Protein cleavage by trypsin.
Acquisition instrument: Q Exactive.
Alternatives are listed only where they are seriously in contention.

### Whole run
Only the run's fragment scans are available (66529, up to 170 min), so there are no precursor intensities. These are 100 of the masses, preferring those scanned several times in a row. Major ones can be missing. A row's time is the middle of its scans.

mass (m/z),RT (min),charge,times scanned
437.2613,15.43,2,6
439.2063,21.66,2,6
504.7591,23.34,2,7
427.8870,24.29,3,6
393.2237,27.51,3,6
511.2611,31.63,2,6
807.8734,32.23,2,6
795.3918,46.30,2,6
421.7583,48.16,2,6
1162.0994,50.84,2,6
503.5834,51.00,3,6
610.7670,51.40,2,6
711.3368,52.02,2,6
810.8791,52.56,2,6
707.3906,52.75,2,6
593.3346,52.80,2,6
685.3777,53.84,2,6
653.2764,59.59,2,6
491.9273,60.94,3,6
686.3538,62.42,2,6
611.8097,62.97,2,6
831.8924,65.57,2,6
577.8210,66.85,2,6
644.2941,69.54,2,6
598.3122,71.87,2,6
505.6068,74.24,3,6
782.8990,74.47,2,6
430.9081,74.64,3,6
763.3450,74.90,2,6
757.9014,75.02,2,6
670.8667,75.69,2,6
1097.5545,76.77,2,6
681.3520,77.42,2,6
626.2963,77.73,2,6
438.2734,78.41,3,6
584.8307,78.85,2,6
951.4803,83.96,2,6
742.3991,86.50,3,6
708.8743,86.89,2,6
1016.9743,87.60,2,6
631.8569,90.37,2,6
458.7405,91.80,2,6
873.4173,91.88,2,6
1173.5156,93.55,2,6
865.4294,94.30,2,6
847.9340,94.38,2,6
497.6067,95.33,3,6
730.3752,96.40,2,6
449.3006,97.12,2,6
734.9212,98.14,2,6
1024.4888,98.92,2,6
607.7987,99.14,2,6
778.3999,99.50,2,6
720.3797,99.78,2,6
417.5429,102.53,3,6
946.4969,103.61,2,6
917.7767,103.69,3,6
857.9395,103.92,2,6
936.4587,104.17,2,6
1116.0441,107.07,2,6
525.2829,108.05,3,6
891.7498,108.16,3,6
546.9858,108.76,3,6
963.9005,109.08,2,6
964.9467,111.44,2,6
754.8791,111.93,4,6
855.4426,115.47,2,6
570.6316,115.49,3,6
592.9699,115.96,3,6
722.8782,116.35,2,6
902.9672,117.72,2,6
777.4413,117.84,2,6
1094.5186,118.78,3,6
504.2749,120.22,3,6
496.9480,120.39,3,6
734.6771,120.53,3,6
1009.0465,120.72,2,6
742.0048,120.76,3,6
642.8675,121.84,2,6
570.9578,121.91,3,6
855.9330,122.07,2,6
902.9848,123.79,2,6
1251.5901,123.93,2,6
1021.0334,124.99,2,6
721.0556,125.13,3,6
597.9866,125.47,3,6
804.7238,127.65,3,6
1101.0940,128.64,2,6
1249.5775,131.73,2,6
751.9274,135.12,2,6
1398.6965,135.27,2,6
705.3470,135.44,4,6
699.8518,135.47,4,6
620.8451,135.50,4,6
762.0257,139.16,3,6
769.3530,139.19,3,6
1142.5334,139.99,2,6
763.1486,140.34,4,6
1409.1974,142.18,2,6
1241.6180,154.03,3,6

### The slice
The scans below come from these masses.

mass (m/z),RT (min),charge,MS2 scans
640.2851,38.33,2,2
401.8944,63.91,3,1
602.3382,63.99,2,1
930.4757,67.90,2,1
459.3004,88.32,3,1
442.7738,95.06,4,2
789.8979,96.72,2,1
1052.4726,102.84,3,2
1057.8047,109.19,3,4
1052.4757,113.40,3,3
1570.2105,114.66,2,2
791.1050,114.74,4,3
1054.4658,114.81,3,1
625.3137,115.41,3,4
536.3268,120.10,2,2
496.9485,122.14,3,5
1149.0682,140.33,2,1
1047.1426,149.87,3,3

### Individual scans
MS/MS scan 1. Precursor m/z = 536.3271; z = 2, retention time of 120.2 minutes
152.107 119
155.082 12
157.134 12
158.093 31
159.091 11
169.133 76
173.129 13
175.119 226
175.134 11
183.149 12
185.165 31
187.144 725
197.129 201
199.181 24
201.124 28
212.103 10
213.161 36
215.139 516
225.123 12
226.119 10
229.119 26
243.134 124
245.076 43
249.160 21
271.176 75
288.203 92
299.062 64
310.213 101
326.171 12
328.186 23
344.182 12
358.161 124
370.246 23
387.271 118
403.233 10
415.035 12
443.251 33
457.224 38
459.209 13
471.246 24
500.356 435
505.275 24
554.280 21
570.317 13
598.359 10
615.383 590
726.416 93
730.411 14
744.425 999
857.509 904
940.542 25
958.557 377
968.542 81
Interpretation: LTIEDLVLR (near certain)
Assignments: y1-NH3 (158.093), y1 (175.119), LV-CO internal (185.165), a2 (187.144), b2-H2O (197.129), DL-CO internal (201.124), LV internal (213.161), b2 (215.139), IE-H2O internal (225.123), DL internal (229.119), IE internal (243.134), ED internal (245.076), y2-NH3 (271.176), y2 (288.203), b3-H2O (310.213), TIE-H2O internal (326.171), DLV internal (328.186), TIE internal (344.182), IED internal (358.161), y3-NH3 (370.246), y3 (387.271), TIED internal (459.209), IEDL internal (471.246), y4 (500.356), b5-H2O (554.280), y5-NH3 (598.359), y5 (615.383), y6-H2O (726.416), y6 (744.425), y7 (857.509), y8-H2O (940.542), y8 (958.557)

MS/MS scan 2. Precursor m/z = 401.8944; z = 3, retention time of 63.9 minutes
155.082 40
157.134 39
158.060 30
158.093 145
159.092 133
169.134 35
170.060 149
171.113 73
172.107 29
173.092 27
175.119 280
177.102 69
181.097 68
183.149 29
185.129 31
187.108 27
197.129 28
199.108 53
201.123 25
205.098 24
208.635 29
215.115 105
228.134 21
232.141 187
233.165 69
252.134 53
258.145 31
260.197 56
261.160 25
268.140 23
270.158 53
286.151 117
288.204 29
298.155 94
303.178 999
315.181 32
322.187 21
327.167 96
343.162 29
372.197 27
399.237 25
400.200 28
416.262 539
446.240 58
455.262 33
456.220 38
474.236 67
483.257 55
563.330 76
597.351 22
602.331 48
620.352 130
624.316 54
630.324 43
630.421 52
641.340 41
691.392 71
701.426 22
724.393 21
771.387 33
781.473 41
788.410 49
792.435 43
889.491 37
Interpretation: WKPTAGFIAGR (near certain)
Assignments: TA-H2O internal (155.082), IA-CO internal (157.134), b2++ (158.093), immonium W (159.092), PT-CO internal (171.113), TA internal (173.092), y1 (175.119), GF-CO internal (177.102), PT-H2O internal (181.097), IA internal (185.129), PT internal (199.108), GF internal (205.098), y4++ (208.635), y2-NH3 (215.115), y2 (232.141), FI-CO internal (233.165), FI internal (261.160), y3-NH3 (286.151), b2-NH3 (298.155), y3 (303.178), b2 (315.181), PTAG internal (327.167), y4-NH3 (399.237), y4 (416.262), PTAGF internal (474.236), y5 (563.330), y6 (620.352), b6-NH3 (624.316), b6 (641.340), y7 (691.392), b7-NH3 (771.387), b7 (788.410), y8 (792.435), y9 (889.491)

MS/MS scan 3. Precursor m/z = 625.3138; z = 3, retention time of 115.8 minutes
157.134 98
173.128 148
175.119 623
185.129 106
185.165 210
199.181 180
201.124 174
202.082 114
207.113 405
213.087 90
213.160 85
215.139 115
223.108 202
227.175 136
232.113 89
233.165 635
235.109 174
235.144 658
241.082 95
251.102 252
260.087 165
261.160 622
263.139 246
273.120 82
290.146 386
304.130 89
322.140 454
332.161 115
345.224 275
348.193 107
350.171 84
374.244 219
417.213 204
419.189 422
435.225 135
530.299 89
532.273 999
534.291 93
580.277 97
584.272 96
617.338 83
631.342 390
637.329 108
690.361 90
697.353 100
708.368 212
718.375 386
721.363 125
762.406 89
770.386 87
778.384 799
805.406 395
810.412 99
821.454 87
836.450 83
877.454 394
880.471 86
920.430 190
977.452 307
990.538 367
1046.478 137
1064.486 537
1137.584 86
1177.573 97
Interpretation: YVSYALLSGDSSVLEDR (near certain)
Assignments: AL-CO internal (157.134), LS-CO internal (173.128), y1 (175.119), AL internal (185.129), VL-CO internal (185.165), LL-CO internal (199.181), LS internal (201.124), YA-CO internal (207.113), VL internal (213.160), SY-CO internal (223.108), LL internal (227.175), YA internal (235.109), a2 (235.144), SY internal (251.102), SGD internal (260.087), b2 (263.139), y2-NH3 (273.120), y2 (290.146), SYA-H2O internal (304.130), SYA internal (322.140), b3-H2O (332.161), YAL internal (348.193), b3 (350.171), y3 (419.189), SYAL internal (435.225), y4 (532.273), b5 (584.272), y5 (631.342), b6 (697.353), y6 (718.375), y7 (805.406), y8 (920.430), y9 (977.452), y10-H2O (1046.478), y10 (1064.486), y11 (1177.573)

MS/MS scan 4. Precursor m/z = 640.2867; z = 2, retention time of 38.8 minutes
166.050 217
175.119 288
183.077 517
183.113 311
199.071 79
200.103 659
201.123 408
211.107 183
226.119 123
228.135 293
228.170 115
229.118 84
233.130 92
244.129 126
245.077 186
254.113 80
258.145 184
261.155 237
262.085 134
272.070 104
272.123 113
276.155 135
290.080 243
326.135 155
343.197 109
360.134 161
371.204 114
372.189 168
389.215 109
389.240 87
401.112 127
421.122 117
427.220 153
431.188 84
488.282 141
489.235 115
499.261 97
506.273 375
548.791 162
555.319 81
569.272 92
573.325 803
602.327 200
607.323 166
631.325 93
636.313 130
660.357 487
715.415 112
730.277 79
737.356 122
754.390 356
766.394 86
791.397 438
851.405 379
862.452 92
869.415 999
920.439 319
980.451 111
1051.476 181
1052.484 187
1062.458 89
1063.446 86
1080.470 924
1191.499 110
Interpretation: AQC(+57.02)EMSP(+15.99)ALEK (likely)
Assignments: b2-NH3 (183.077), b2 (200.103), SP(+15.99)A-H2O internal (254.113), y2-H2O (258.145), SP(+15.99)A internal (272.123), y2 (276.155), b3 (360.134), y3 (389.240), C(+57.02)EM internal (421.122), P(+15.99)ALE internal (427.220), y5-H2O (555.319), y5 (573.325), y6 (660.357), y7 (791.397), y8 (920.439), y9-H2O (1062.458), y9-NH3 (1063.446), y9 (1080.470), y10-NH3 (1191.499)

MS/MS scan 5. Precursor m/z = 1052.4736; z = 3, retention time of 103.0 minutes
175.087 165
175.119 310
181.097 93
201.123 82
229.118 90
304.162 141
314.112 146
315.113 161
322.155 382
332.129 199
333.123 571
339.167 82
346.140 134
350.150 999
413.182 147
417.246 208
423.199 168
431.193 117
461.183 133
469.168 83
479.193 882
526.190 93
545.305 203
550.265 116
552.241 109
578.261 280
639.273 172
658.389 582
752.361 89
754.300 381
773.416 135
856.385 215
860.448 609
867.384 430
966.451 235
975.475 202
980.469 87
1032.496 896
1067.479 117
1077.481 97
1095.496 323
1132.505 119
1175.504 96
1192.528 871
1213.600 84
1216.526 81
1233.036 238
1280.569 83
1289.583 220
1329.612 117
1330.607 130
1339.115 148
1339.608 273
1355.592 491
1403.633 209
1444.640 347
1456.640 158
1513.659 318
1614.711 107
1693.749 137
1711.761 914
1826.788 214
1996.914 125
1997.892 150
Interpretation: FW(+15.99)EVISDEHGIDPTGTYC(+57.02)GDSDLQLER (likely)
Assignments: y1 (175.119), IS internal (201.123), EV internal (229.118), y2 (304.162), a2 (322.155), b2 (350.150), W(+15.99)EV-H2O internal (413.182), y3 (417.246), HGID internal (423.199), W(+15.99)EV internal (431.193), b3-H2O (461.183), SDEH internal (469.168), b3 (479.193), y4 (545.305), a4 (550.265), b4 (578.261), y5 (658.389), y6 (773.416), y15++ (856.385), y7 (860.448), y8 (975.475), y9 (1032.496), y19++ (1067.479), y10-NH3 (1175.504), y10 (1192.528), b10 (1216.526), y22++ (1233.036), y23-H2O++ (1280.569), y23++ (1289.583), b11 (1329.612), b11 13C (1330.607), y24++ (1339.115), y24++ 13C (1339.608), y11 (1355.592), y25++ (1403.633), b12 (1444.640), y12 (1456.640), y13 (1513.659), y14 (1614.711), y15-H2O (1693.749), y15 (1711.761), y16 (1826.788)

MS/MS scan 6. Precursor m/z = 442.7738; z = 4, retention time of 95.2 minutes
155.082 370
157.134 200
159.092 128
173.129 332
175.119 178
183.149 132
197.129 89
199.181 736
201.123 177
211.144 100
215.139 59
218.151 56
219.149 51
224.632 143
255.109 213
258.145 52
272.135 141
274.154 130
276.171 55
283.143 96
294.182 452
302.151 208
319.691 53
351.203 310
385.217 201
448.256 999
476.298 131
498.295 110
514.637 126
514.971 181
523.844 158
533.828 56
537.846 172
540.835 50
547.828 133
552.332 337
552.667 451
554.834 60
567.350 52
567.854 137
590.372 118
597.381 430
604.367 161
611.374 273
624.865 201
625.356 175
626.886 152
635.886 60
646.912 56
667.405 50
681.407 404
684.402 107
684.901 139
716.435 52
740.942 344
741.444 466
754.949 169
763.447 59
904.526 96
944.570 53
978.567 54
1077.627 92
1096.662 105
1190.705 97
Interpretation: LIDRPLRPLFVPGFK (near certain)
Assignments: a2 (199.181), y4++ (224.632), y2-H2O (276.171), y2 (294.182), PGF internal (302.151), y3 (351.203), IDR internal (385.217), y4 (448.256), y12+++ (476.298), y13+++ (514.637), y13+++ 13C (514.971), b9++ (537.846), y14+++ (552.332), y14+++ 13C (552.667), b10++ (611.374), y11++ (635.886), y8 (904.526), b8-NH3 (944.570)

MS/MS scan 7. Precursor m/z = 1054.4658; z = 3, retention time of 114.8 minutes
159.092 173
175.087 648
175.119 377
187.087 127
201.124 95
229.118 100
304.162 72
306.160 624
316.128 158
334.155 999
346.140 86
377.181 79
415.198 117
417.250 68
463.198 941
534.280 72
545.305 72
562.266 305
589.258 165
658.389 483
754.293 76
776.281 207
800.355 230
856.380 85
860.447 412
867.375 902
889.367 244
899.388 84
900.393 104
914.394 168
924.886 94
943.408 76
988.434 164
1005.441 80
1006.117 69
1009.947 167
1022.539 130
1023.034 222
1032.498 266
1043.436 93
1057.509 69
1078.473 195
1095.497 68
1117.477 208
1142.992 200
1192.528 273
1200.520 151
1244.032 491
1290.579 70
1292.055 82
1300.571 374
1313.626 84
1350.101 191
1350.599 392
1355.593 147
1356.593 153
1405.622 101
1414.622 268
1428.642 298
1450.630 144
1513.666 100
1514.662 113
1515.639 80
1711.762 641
Interpretation: FWEVISDEHGIDPTGTYC(+57.02)GDSDLQLER with a sodium ion in place of a proton (+21.982 Da) (unlocalised) (very likely)
Assignments: immonium W (159.092), y1 (175.119), IS internal (201.124), EV internal (229.118), y2 (304.162), a2 (306.160), WE internal (316.128), b2 (334.155), WEV internal (415.198), y3 (417.250), b3 (463.198), y4 (545.305), b4 (562.266), y5 (658.389), y15++ (856.380), y7 (860.447), y16++ (924.886), b8-H2O (988.434), y26+++ (1005.441), y18++ (1009.947), y9 (1032.498), y19++ (1078.473), y20++ (1142.992), y10 (1192.528), y22++ (1244.032), y23-NH3++ (1292.055), y23++ (1300.571), b11 (1313.626), y24++ (1350.101), y24++ 13C (1350.599), y11 (1355.593), y11 13C (1356.593), y25-H2O++ (1405.622), y25++ (1414.622), b12 (1450.630), y13 (1513.666), y13 13C (1514.662), y15 (1711.762)

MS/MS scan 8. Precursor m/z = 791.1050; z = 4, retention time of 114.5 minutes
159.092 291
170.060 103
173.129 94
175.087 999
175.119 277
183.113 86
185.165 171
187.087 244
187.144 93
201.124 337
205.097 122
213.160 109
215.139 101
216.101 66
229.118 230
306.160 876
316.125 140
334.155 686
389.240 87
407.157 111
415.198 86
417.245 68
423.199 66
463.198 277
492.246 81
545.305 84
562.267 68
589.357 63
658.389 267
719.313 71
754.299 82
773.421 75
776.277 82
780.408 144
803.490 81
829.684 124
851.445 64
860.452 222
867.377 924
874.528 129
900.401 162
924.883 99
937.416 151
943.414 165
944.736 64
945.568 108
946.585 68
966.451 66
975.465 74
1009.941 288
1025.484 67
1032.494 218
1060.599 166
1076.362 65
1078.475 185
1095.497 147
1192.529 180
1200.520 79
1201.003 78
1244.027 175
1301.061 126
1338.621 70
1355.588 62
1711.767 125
Same neutral mass as scan 7, at another charge and at about the same time. Recurring here: that scan's y9, y10, y11, y15, y16++, y18++, y19++ and y22++.
Interpretation: FWEVISDEHGIDPTGTYC(+57.02)GDSDLQLER and a sodium ion in place of a proton (+21.982 Da), position not fixed by the fragments (very likely)
Assignments: immonium W (159.092), IS-CO internal (173.129), y1 (175.119), IS-H2O internal (183.113), VI-CO internal (185.165), IS internal (201.124), VI internal (213.160), EV internal (229.118), a2 (306.160), b2 (334.155), WEV internal (415.198), y3 (417.245), b3 (463.198), y4 (545.305), b4 (562.267), y5 (658.389), y19+++ (719.313), y6 (773.421), y22+++ (829.684), y7 (860.452), y23+++ (867.377), y24+++ (900.401), y16++ (924.883), y25+++ (943.414), y8 (975.465), y18++ (1009.941), y9 (1032.494), y19++ (1078.475), y10 (1192.529), b10 (1200.520), y22++ (1244.027), y11 (1355.588), y15 (1711.767)

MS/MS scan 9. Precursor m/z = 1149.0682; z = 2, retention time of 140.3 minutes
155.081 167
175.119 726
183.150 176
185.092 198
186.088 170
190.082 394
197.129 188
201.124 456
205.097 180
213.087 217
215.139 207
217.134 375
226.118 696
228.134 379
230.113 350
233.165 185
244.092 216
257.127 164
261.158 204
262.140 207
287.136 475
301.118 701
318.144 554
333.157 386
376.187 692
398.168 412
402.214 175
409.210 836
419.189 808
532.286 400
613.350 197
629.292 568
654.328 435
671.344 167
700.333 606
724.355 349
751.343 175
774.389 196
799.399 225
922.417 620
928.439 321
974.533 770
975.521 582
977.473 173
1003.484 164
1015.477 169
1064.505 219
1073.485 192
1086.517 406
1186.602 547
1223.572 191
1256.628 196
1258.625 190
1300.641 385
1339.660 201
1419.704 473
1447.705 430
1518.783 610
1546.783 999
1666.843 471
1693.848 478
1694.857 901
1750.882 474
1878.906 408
Interpretation: AGPFGQLFRPDNFVFGQTGAGN (near certain)
Assignments: GAG internal (186.088), y2 (190.082), b3 (226.118), TGA internal (230.113), y3-NH3 (244.092), GQT internal (287.136), y4-NH3 (301.118), y4 (318.144), FGQ internal (333.157), y5 (419.189), b7-NH3 (654.328), b7 (671.344), b13++ (724.355), y8 (751.343), b9 (974.533), b11 (1186.602), b12 (1300.641), b13 (1447.705), a14 (1518.783), b14 (1546.783), b15 (1693.848), b15 13C (1694.857), b16 (1750.882), b17 (1878.906)

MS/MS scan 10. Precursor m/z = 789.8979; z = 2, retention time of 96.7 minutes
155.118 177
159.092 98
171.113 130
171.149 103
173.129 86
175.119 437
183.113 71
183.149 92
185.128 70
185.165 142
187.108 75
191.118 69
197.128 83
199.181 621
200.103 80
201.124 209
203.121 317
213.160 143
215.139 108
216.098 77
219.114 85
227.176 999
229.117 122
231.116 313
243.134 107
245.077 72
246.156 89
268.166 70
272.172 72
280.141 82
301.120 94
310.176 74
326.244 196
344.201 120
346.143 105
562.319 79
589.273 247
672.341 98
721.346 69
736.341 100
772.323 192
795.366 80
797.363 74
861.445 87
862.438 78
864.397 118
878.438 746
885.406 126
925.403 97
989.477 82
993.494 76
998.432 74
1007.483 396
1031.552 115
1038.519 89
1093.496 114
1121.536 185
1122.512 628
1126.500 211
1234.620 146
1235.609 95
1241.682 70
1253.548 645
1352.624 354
Interpretation: ILVMDEPTNYLDR (near certain)
Assignments: y1 (175.119), LV-CO internal (185.165), a2 (199.181), LD-CO internal (201.124), VM-CO internal (203.121), LV internal (213.160), TN internal (216.098), b2 (227.176), LD internal (229.117), VM internal (231.116), DE internal (245.077), b3 (326.244), LVM internal (344.201), VMD internal (346.143), y7 (878.438), y8-H2O (989.477), y8 (1007.483), y9 (1122.512), y10 (1253.548), y11 (1352.624)

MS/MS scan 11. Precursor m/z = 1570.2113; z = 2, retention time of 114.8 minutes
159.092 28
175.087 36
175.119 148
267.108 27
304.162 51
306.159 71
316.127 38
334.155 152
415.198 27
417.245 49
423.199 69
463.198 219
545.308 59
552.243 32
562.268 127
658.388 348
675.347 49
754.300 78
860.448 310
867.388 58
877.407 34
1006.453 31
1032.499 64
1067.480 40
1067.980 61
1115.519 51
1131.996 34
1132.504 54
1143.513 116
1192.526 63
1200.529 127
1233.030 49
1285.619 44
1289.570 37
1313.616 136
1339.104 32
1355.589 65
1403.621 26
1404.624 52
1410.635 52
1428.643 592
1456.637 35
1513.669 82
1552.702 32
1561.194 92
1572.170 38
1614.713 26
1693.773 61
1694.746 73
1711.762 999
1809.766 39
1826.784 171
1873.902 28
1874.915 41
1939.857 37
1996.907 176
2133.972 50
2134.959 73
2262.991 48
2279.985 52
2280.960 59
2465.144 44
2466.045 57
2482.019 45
Against scan 7, this peptide measures about 21.97 Da lighter. Shared peaks include scan 7's y4, y5, y7, y9, y10, y11, y13 and y15. Moved by the same mass, divided by the ion's charge: scan 7's b12 to 1428.643, y19++ to 1067.480, y20++ to 1131.996, y22++ to 1233.030, y23++ to 1289.570.
Interpretation: FWEVISDEHGIDPTGTYC(+57.02)GDSDLQLER (near certain)
Assignments: immonium W (159.092), y1 (175.119), EH internal (267.108), y2 (304.162), a2 (306.159), WE internal (316.127), b2 (334.155), WEV internal (415.198), y3 (417.245), HGID internal (423.199), b3 (463.198), y4 (545.308), b4 (562.268), y5 (658.388), b5 (675.347), y7 (860.448), b7 (877.407), b8 (1006.453), y9 (1032.499), y19++ (1067.480), y19++ 13C (1067.980), a9 (1115.519), y20++ (1131.996), y20++ 13C (1132.504), b9 (1143.513), y10 (1192.526), b10 (1200.529), y22++ (1233.030), a11 (1285.619), y23++ (1289.570), b11 (1313.616), y24++ (1339.104), y11 (1355.589), y25++ (1403.621), b12-H2O (1410.635), b12 (1428.643), y12 (1456.637), y13 (1513.669), prec-H2O++ (1561.194), y14 (1614.713), y15-NH3 (1694.746), y15 (1711.762), y16-NH3 (1809.766), y16 (1826.784), y17 (1939.857), y18 (1996.907), y20 (2262.991), b22 (2482.019)

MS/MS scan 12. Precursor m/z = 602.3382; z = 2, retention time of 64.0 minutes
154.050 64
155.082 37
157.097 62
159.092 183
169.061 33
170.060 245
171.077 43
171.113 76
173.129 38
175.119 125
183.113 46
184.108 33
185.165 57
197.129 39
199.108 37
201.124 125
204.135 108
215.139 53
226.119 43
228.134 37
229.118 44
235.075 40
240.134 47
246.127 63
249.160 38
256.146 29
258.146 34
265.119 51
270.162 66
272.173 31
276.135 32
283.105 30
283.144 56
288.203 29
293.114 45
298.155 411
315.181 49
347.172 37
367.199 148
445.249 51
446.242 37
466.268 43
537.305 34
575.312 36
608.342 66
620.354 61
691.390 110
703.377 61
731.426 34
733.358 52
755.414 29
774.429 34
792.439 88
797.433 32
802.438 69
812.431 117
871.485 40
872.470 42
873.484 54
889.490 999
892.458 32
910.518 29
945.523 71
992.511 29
The same neutral mass as scan 2, in a different charge state and at about the same time. The peaks in common include scan 2's b2, y1, y6, y7, y8 and y9.
Interpretation: WKPTAGFIAGR (near certain)
Assignments: immonium W (159.092), PT-CO internal (171.113), y1 (175.119), PT internal (199.108), AGF internal (276.135), b2-NH3 (298.155), b2 (315.181), y9++ (445.249), y6 (620.354), y7 (691.390), y8-H2O (774.429), y8 (792.439), y9-H2O (871.485), y9-NH3 (872.470), y9 (889.490)

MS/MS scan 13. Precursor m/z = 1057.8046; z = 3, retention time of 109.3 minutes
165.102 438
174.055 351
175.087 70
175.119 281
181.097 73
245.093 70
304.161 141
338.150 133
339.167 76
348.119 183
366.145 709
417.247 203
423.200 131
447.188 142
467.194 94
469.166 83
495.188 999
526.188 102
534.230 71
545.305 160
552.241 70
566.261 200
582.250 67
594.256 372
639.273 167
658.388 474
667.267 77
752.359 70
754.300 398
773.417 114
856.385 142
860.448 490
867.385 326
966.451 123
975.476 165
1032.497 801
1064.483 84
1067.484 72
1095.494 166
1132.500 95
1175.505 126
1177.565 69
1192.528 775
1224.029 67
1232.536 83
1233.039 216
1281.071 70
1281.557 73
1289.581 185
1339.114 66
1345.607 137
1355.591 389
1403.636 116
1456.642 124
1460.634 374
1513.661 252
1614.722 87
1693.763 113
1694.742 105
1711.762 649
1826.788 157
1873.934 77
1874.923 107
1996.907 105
Compared with scan 11, the neutral mass is about 31.98 Da heavier. The peaks in common include that scan's y15, y16, y18, y19++, y22++, y23++, y24++ and y25++. Shifted by that mass: that scan's b2 to 366.145, b3 to 495.188, b4 to 594.256, b9 to 1175.505, b11 to 1345.607.
Interpretation: FW(+31.99)EVISDEHGIDPTGTYC(+57.02)GDSDLQLER (very likely)
Assignments: y1 (175.119), y2 (304.161), a2 (338.150), W(+31.99)E internal (348.119), b2 (366.145), y3 (417.247), HGID internal (423.200), W(+31.99)EV internal (447.188), a3 (467.194), SDEH internal (469.166), b3 (495.188), y4 (545.305), a4 (566.261), b4 (594.256), y5 (658.388), y6 (773.417), y15++ (856.385), y7 (860.448), y8 (975.476), y9 (1032.497), y19++ (1067.484), b9 (1175.505), y10 (1192.528), y22-H2O++ (1224.029), y22++ (1233.039), y23-NH3++ (1281.071), y23++ (1289.581), y24++ (1339.114), b11 (1345.607), y11 (1355.591), y25++ (1403.636), y12 (1456.642), b12 (1460.634), y13 (1513.661), y14 (1614.722), y15-H2O (1693.763), y15-NH3 (1694.742), y15 (1711.762), y16 (1826.788), y18 (1996.907)

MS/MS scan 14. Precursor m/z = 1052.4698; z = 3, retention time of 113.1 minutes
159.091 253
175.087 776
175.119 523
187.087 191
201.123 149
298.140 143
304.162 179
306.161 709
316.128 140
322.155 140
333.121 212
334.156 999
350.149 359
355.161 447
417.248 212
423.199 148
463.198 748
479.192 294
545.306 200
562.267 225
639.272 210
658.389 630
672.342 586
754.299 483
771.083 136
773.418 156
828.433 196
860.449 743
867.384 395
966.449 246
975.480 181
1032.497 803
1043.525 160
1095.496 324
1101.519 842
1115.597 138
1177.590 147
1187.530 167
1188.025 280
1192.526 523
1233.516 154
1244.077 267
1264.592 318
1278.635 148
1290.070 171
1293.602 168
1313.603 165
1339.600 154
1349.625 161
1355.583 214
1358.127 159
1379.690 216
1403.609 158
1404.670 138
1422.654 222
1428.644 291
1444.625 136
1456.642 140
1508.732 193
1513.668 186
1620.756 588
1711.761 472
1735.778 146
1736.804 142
Interpretation: none found

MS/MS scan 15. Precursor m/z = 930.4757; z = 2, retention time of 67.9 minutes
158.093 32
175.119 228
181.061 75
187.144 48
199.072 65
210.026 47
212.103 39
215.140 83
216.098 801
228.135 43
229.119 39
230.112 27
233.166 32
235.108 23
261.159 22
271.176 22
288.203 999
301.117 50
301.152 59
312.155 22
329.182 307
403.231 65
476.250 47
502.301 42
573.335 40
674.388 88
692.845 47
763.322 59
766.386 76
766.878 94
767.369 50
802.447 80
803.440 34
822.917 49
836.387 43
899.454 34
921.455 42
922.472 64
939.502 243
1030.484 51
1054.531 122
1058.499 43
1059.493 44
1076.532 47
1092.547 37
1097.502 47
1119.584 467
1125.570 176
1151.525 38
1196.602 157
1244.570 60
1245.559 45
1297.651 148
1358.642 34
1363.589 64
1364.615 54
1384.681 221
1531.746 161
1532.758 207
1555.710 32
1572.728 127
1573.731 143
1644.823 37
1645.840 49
Interpretation: unknown

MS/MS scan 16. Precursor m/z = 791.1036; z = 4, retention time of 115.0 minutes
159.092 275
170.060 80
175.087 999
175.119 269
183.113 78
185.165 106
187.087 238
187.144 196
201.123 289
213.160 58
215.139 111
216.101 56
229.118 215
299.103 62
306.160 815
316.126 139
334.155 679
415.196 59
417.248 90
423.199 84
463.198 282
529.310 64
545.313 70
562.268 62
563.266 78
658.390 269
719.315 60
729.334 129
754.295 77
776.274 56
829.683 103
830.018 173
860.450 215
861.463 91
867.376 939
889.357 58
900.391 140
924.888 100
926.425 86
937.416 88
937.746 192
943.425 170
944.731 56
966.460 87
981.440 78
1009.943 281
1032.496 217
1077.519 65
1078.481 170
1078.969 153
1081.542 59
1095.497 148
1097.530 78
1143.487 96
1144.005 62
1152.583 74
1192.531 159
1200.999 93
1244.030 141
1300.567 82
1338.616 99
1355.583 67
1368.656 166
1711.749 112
Same precursor as scan 8. Shared peaks include scan 8's y18++, y19++, y19+++, y22++, y22+++, y23+++, y24+++ and y25+++.
Interpretation: FWEVISDEHGIDPTGTYC(+57.02)GDSDLQLER plus a sodium ion in place of a proton (+21.982 Da), site not determined (very likely)
Assignments: immonium W (159.092), y1 (175.119), IS-H2O internal (183.113), VI-CO internal (185.165), IS internal (201.123), VI internal (213.160), EV internal (229.118), a2 (306.160), b2 (334.155), WEV internal (415.196), y3 (417.248), b3 (463.198), y4 (545.313), b4 (562.268), y5 (658.390), y19+++ (719.315), y22+++ (829.683), y22+++ 13C (830.018), y7 (860.450), y23+++ (867.376), y24+++ (900.391), y16++ (924.888), y25+++ (943.425), y17++ (981.440), y18++ (1009.943), y9 (1032.496), y19++ (1078.481), y10 (1192.531), y22++ (1244.030), y23++ (1300.567), y11 (1355.583), y15 (1711.749)

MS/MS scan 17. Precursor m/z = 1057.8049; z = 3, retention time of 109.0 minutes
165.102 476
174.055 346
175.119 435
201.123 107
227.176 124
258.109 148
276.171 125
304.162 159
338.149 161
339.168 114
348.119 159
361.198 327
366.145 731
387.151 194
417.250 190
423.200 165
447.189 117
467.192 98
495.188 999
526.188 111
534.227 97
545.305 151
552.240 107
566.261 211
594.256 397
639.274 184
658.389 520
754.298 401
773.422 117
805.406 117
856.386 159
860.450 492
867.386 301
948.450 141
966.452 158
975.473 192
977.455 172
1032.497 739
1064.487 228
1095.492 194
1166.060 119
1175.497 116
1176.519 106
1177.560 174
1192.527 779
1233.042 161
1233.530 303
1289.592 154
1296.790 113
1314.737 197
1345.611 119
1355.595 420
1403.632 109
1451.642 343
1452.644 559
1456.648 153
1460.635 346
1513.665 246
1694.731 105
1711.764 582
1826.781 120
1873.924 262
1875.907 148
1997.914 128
The same precursor as scan 13 and at about the same time. The peaks in common include scan 13's y11, y12, y13, y15, y15++, y16, y22++ and y25++.
Interpretation: FW(+31.99)EVISDEHGIDPTGTYC(+57.02)GDSDLQLER (very likely)
Assignments: y1 (175.119), IS internal (201.123), y2 (304.162), a2 (338.149), W(+31.99)E internal (348.119), b2 (366.145), y3 (417.250), HGID internal (423.200), W(+31.99)EV internal (447.189), a3 (467.192), b3 (495.188), y4 (545.305), a4 (566.261), b4 (594.256), y5 (658.389), y6 (773.422), y15++ (856.386), y7 (860.450), y8 (975.473), y9 (1032.497), b9 (1175.497), y10 (1192.527), y22++ (1233.042), b11 (1345.611), y11 (1355.595), y25++ (1403.632), y12 (1456.648), b12 (1460.635), y13 (1513.665), y15-NH3 (1694.731), y15 (1711.764), y16 (1826.781)

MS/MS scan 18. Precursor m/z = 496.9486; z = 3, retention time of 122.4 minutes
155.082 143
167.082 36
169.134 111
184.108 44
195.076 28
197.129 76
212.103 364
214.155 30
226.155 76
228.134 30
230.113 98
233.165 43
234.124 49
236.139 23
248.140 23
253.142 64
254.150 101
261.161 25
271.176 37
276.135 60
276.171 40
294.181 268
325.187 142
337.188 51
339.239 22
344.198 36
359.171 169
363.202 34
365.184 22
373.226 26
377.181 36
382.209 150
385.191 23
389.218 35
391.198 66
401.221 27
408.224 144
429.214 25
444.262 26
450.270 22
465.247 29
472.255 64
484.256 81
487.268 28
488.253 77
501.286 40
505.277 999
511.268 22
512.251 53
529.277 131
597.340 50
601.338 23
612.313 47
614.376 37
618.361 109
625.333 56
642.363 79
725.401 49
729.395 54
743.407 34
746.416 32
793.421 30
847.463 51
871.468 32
Interpretation: GPVQFITQIPNFK (near certain)
Assignments: b2 (155.082), PV-CO internal (169.134), PN-CO internal (184.108), PV internal (197.129), PN internal (212.103), a3 (226.155), VQ internal (228.134), TQ internal (230.113), FI-CO internal (233.165), b3-H2O (236.139), QF-CO internal (248.140), y4++ (253.142), b3 (254.150), FI internal (261.161), QF internal (276.135), y2-H2O (276.171), y2 (294.181), PVQ internal (325.187), PNF internal (359.171), b4-NH3 (365.184), b4 (382.209), QFI internal (389.218), y3-NH3 (391.198), y3 (408.224), PVQF internal (472.255), y4-H2O (487.268), y4-NH3 (488.253), a5 (501.286), y4 (505.277), b5-H2O (511.268), b5-NH3 (512.251), b5 (529.277), y5-NH3 (601.338), y5 (618.361), b6-NH3 (625.333), b6 (642.363), b7-H2O (725.401), y6-NH3 (729.395), b7 (743.407), y6 (746.416), y7 (847.463), b8 (871.468)

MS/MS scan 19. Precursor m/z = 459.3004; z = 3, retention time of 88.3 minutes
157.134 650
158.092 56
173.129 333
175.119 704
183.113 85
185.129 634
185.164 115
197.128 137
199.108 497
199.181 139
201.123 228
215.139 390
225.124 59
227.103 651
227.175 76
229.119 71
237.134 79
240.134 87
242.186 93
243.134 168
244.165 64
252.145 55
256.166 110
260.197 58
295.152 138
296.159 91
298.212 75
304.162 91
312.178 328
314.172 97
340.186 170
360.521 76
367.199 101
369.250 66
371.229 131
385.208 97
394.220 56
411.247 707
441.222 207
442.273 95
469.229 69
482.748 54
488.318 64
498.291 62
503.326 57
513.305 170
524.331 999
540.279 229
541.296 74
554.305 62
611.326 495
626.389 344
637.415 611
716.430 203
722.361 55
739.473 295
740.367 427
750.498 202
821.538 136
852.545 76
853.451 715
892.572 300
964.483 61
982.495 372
Interpretation: IKEIAALLLVHR (near certain)
Assignments: y1-NH3 (158.092), y1 (175.119), b2 (242.186), IAA internal (256.166), y2-NH3 (295.152), EIA-H2O internal (296.159), ALL internal (298.212), y2 (312.178), EIA internal (314.172), IAAL internal (369.250), b3 (371.229), EIAA internal (385.208), y3-NH3 (394.220), y3 (411.247), y4 (524.331), b6 (626.389), y5 (637.415), b7 (739.473), y6 (750.498), y7 (821.538), y8 (892.572)

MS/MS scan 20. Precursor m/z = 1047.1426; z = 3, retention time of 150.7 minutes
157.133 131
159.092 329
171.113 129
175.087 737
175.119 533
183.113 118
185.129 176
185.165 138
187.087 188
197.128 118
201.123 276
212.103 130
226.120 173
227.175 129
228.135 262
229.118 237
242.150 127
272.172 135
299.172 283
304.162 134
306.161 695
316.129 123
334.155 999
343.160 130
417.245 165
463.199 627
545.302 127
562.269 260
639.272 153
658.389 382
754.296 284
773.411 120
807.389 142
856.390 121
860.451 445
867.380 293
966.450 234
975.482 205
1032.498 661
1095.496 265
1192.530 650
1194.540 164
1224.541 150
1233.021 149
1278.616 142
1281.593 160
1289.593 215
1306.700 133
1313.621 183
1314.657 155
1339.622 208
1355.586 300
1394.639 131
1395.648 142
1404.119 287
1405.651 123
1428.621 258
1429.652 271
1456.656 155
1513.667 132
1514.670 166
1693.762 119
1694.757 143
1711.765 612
Same neutral mass as scan 11, at another charge, but 36 min later. The peaks in common include that scan's y9, y10, y11, y12, y13, y15, y22++ and y23++.
Interpretation: FWEVISDEHGIDPTGTYC(+57.02)GDSDLQLER (near certain)
Assignments: immonium W (159.092), GI internal (171.113), y1 (175.119), IS-H2O internal (183.113), IS internal (201.123), EV internal (229.118), LQ internal (242.150), y2 (304.162), a2 (306.161), WE internal (316.129), b2 (334.155), y3 (417.245), b3 (463.199), y4 (545.302), b4 (562.269), y5 (658.389), y6 (773.411), y15++ (856.390), y7 (860.451), y8 (975.482), y9 (1032.498), y10 (1192.530), y22++ (1233.021), y23++ (1289.593), b11 (1313.621), y11 (1355.586), y25-H2O++ (1394.639), b12 (1428.621), y12 (1456.656), y13 (1513.667), y13 13C (1514.670), y15-H2O (1693.762), y15-NH3 (1694.757), y15 (1711.765)

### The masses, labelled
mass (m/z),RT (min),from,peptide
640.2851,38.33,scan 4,AQC(+57.02)EMSP(+15.99)ALEK (uncertain)
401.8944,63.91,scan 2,WKPTAGFIAGR
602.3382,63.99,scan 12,WKPTAGFIAGR
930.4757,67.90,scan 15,unassigned
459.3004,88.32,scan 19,IKEIAALLLVHR
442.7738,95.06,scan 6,LIDRPLRPLFVPGFK
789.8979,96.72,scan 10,ILVMDEPTNYLDR
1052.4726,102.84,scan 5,FW(+15.99)EVISDEHGIDPTGTYC(+57.02)GDSDLQLER (uncertain)
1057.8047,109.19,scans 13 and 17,FW(+31.99)EVISDEHGIDPTGTYC(+57.02)GDSDLQLER
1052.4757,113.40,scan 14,unassigned
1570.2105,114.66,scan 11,FWEVISDEHGIDPTGTYC(+57.02)GDSDLQLER
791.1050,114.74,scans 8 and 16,FWEVISDEHGIDPTGTYC(+57.02)GDSDLQLER + a sodium ion in place of a proton (+21.982 Da) (site open)
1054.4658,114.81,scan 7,"FWEVISDEHGIDPTGTYC(+57.02)GDSDLQLER plus a sodium ion in place of a proton (+21.982 Da), site not determined"
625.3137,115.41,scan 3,YVSYALLSGDSSVLEDR
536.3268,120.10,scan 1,LTIEDLVLR
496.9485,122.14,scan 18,GPVQFITQIPNFK
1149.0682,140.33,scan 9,AGPFGQLFRPDNFVFGQTGAGN
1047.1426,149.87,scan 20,FWEVISDEHGIDPTGTYC(+57.02)GDSDLQLER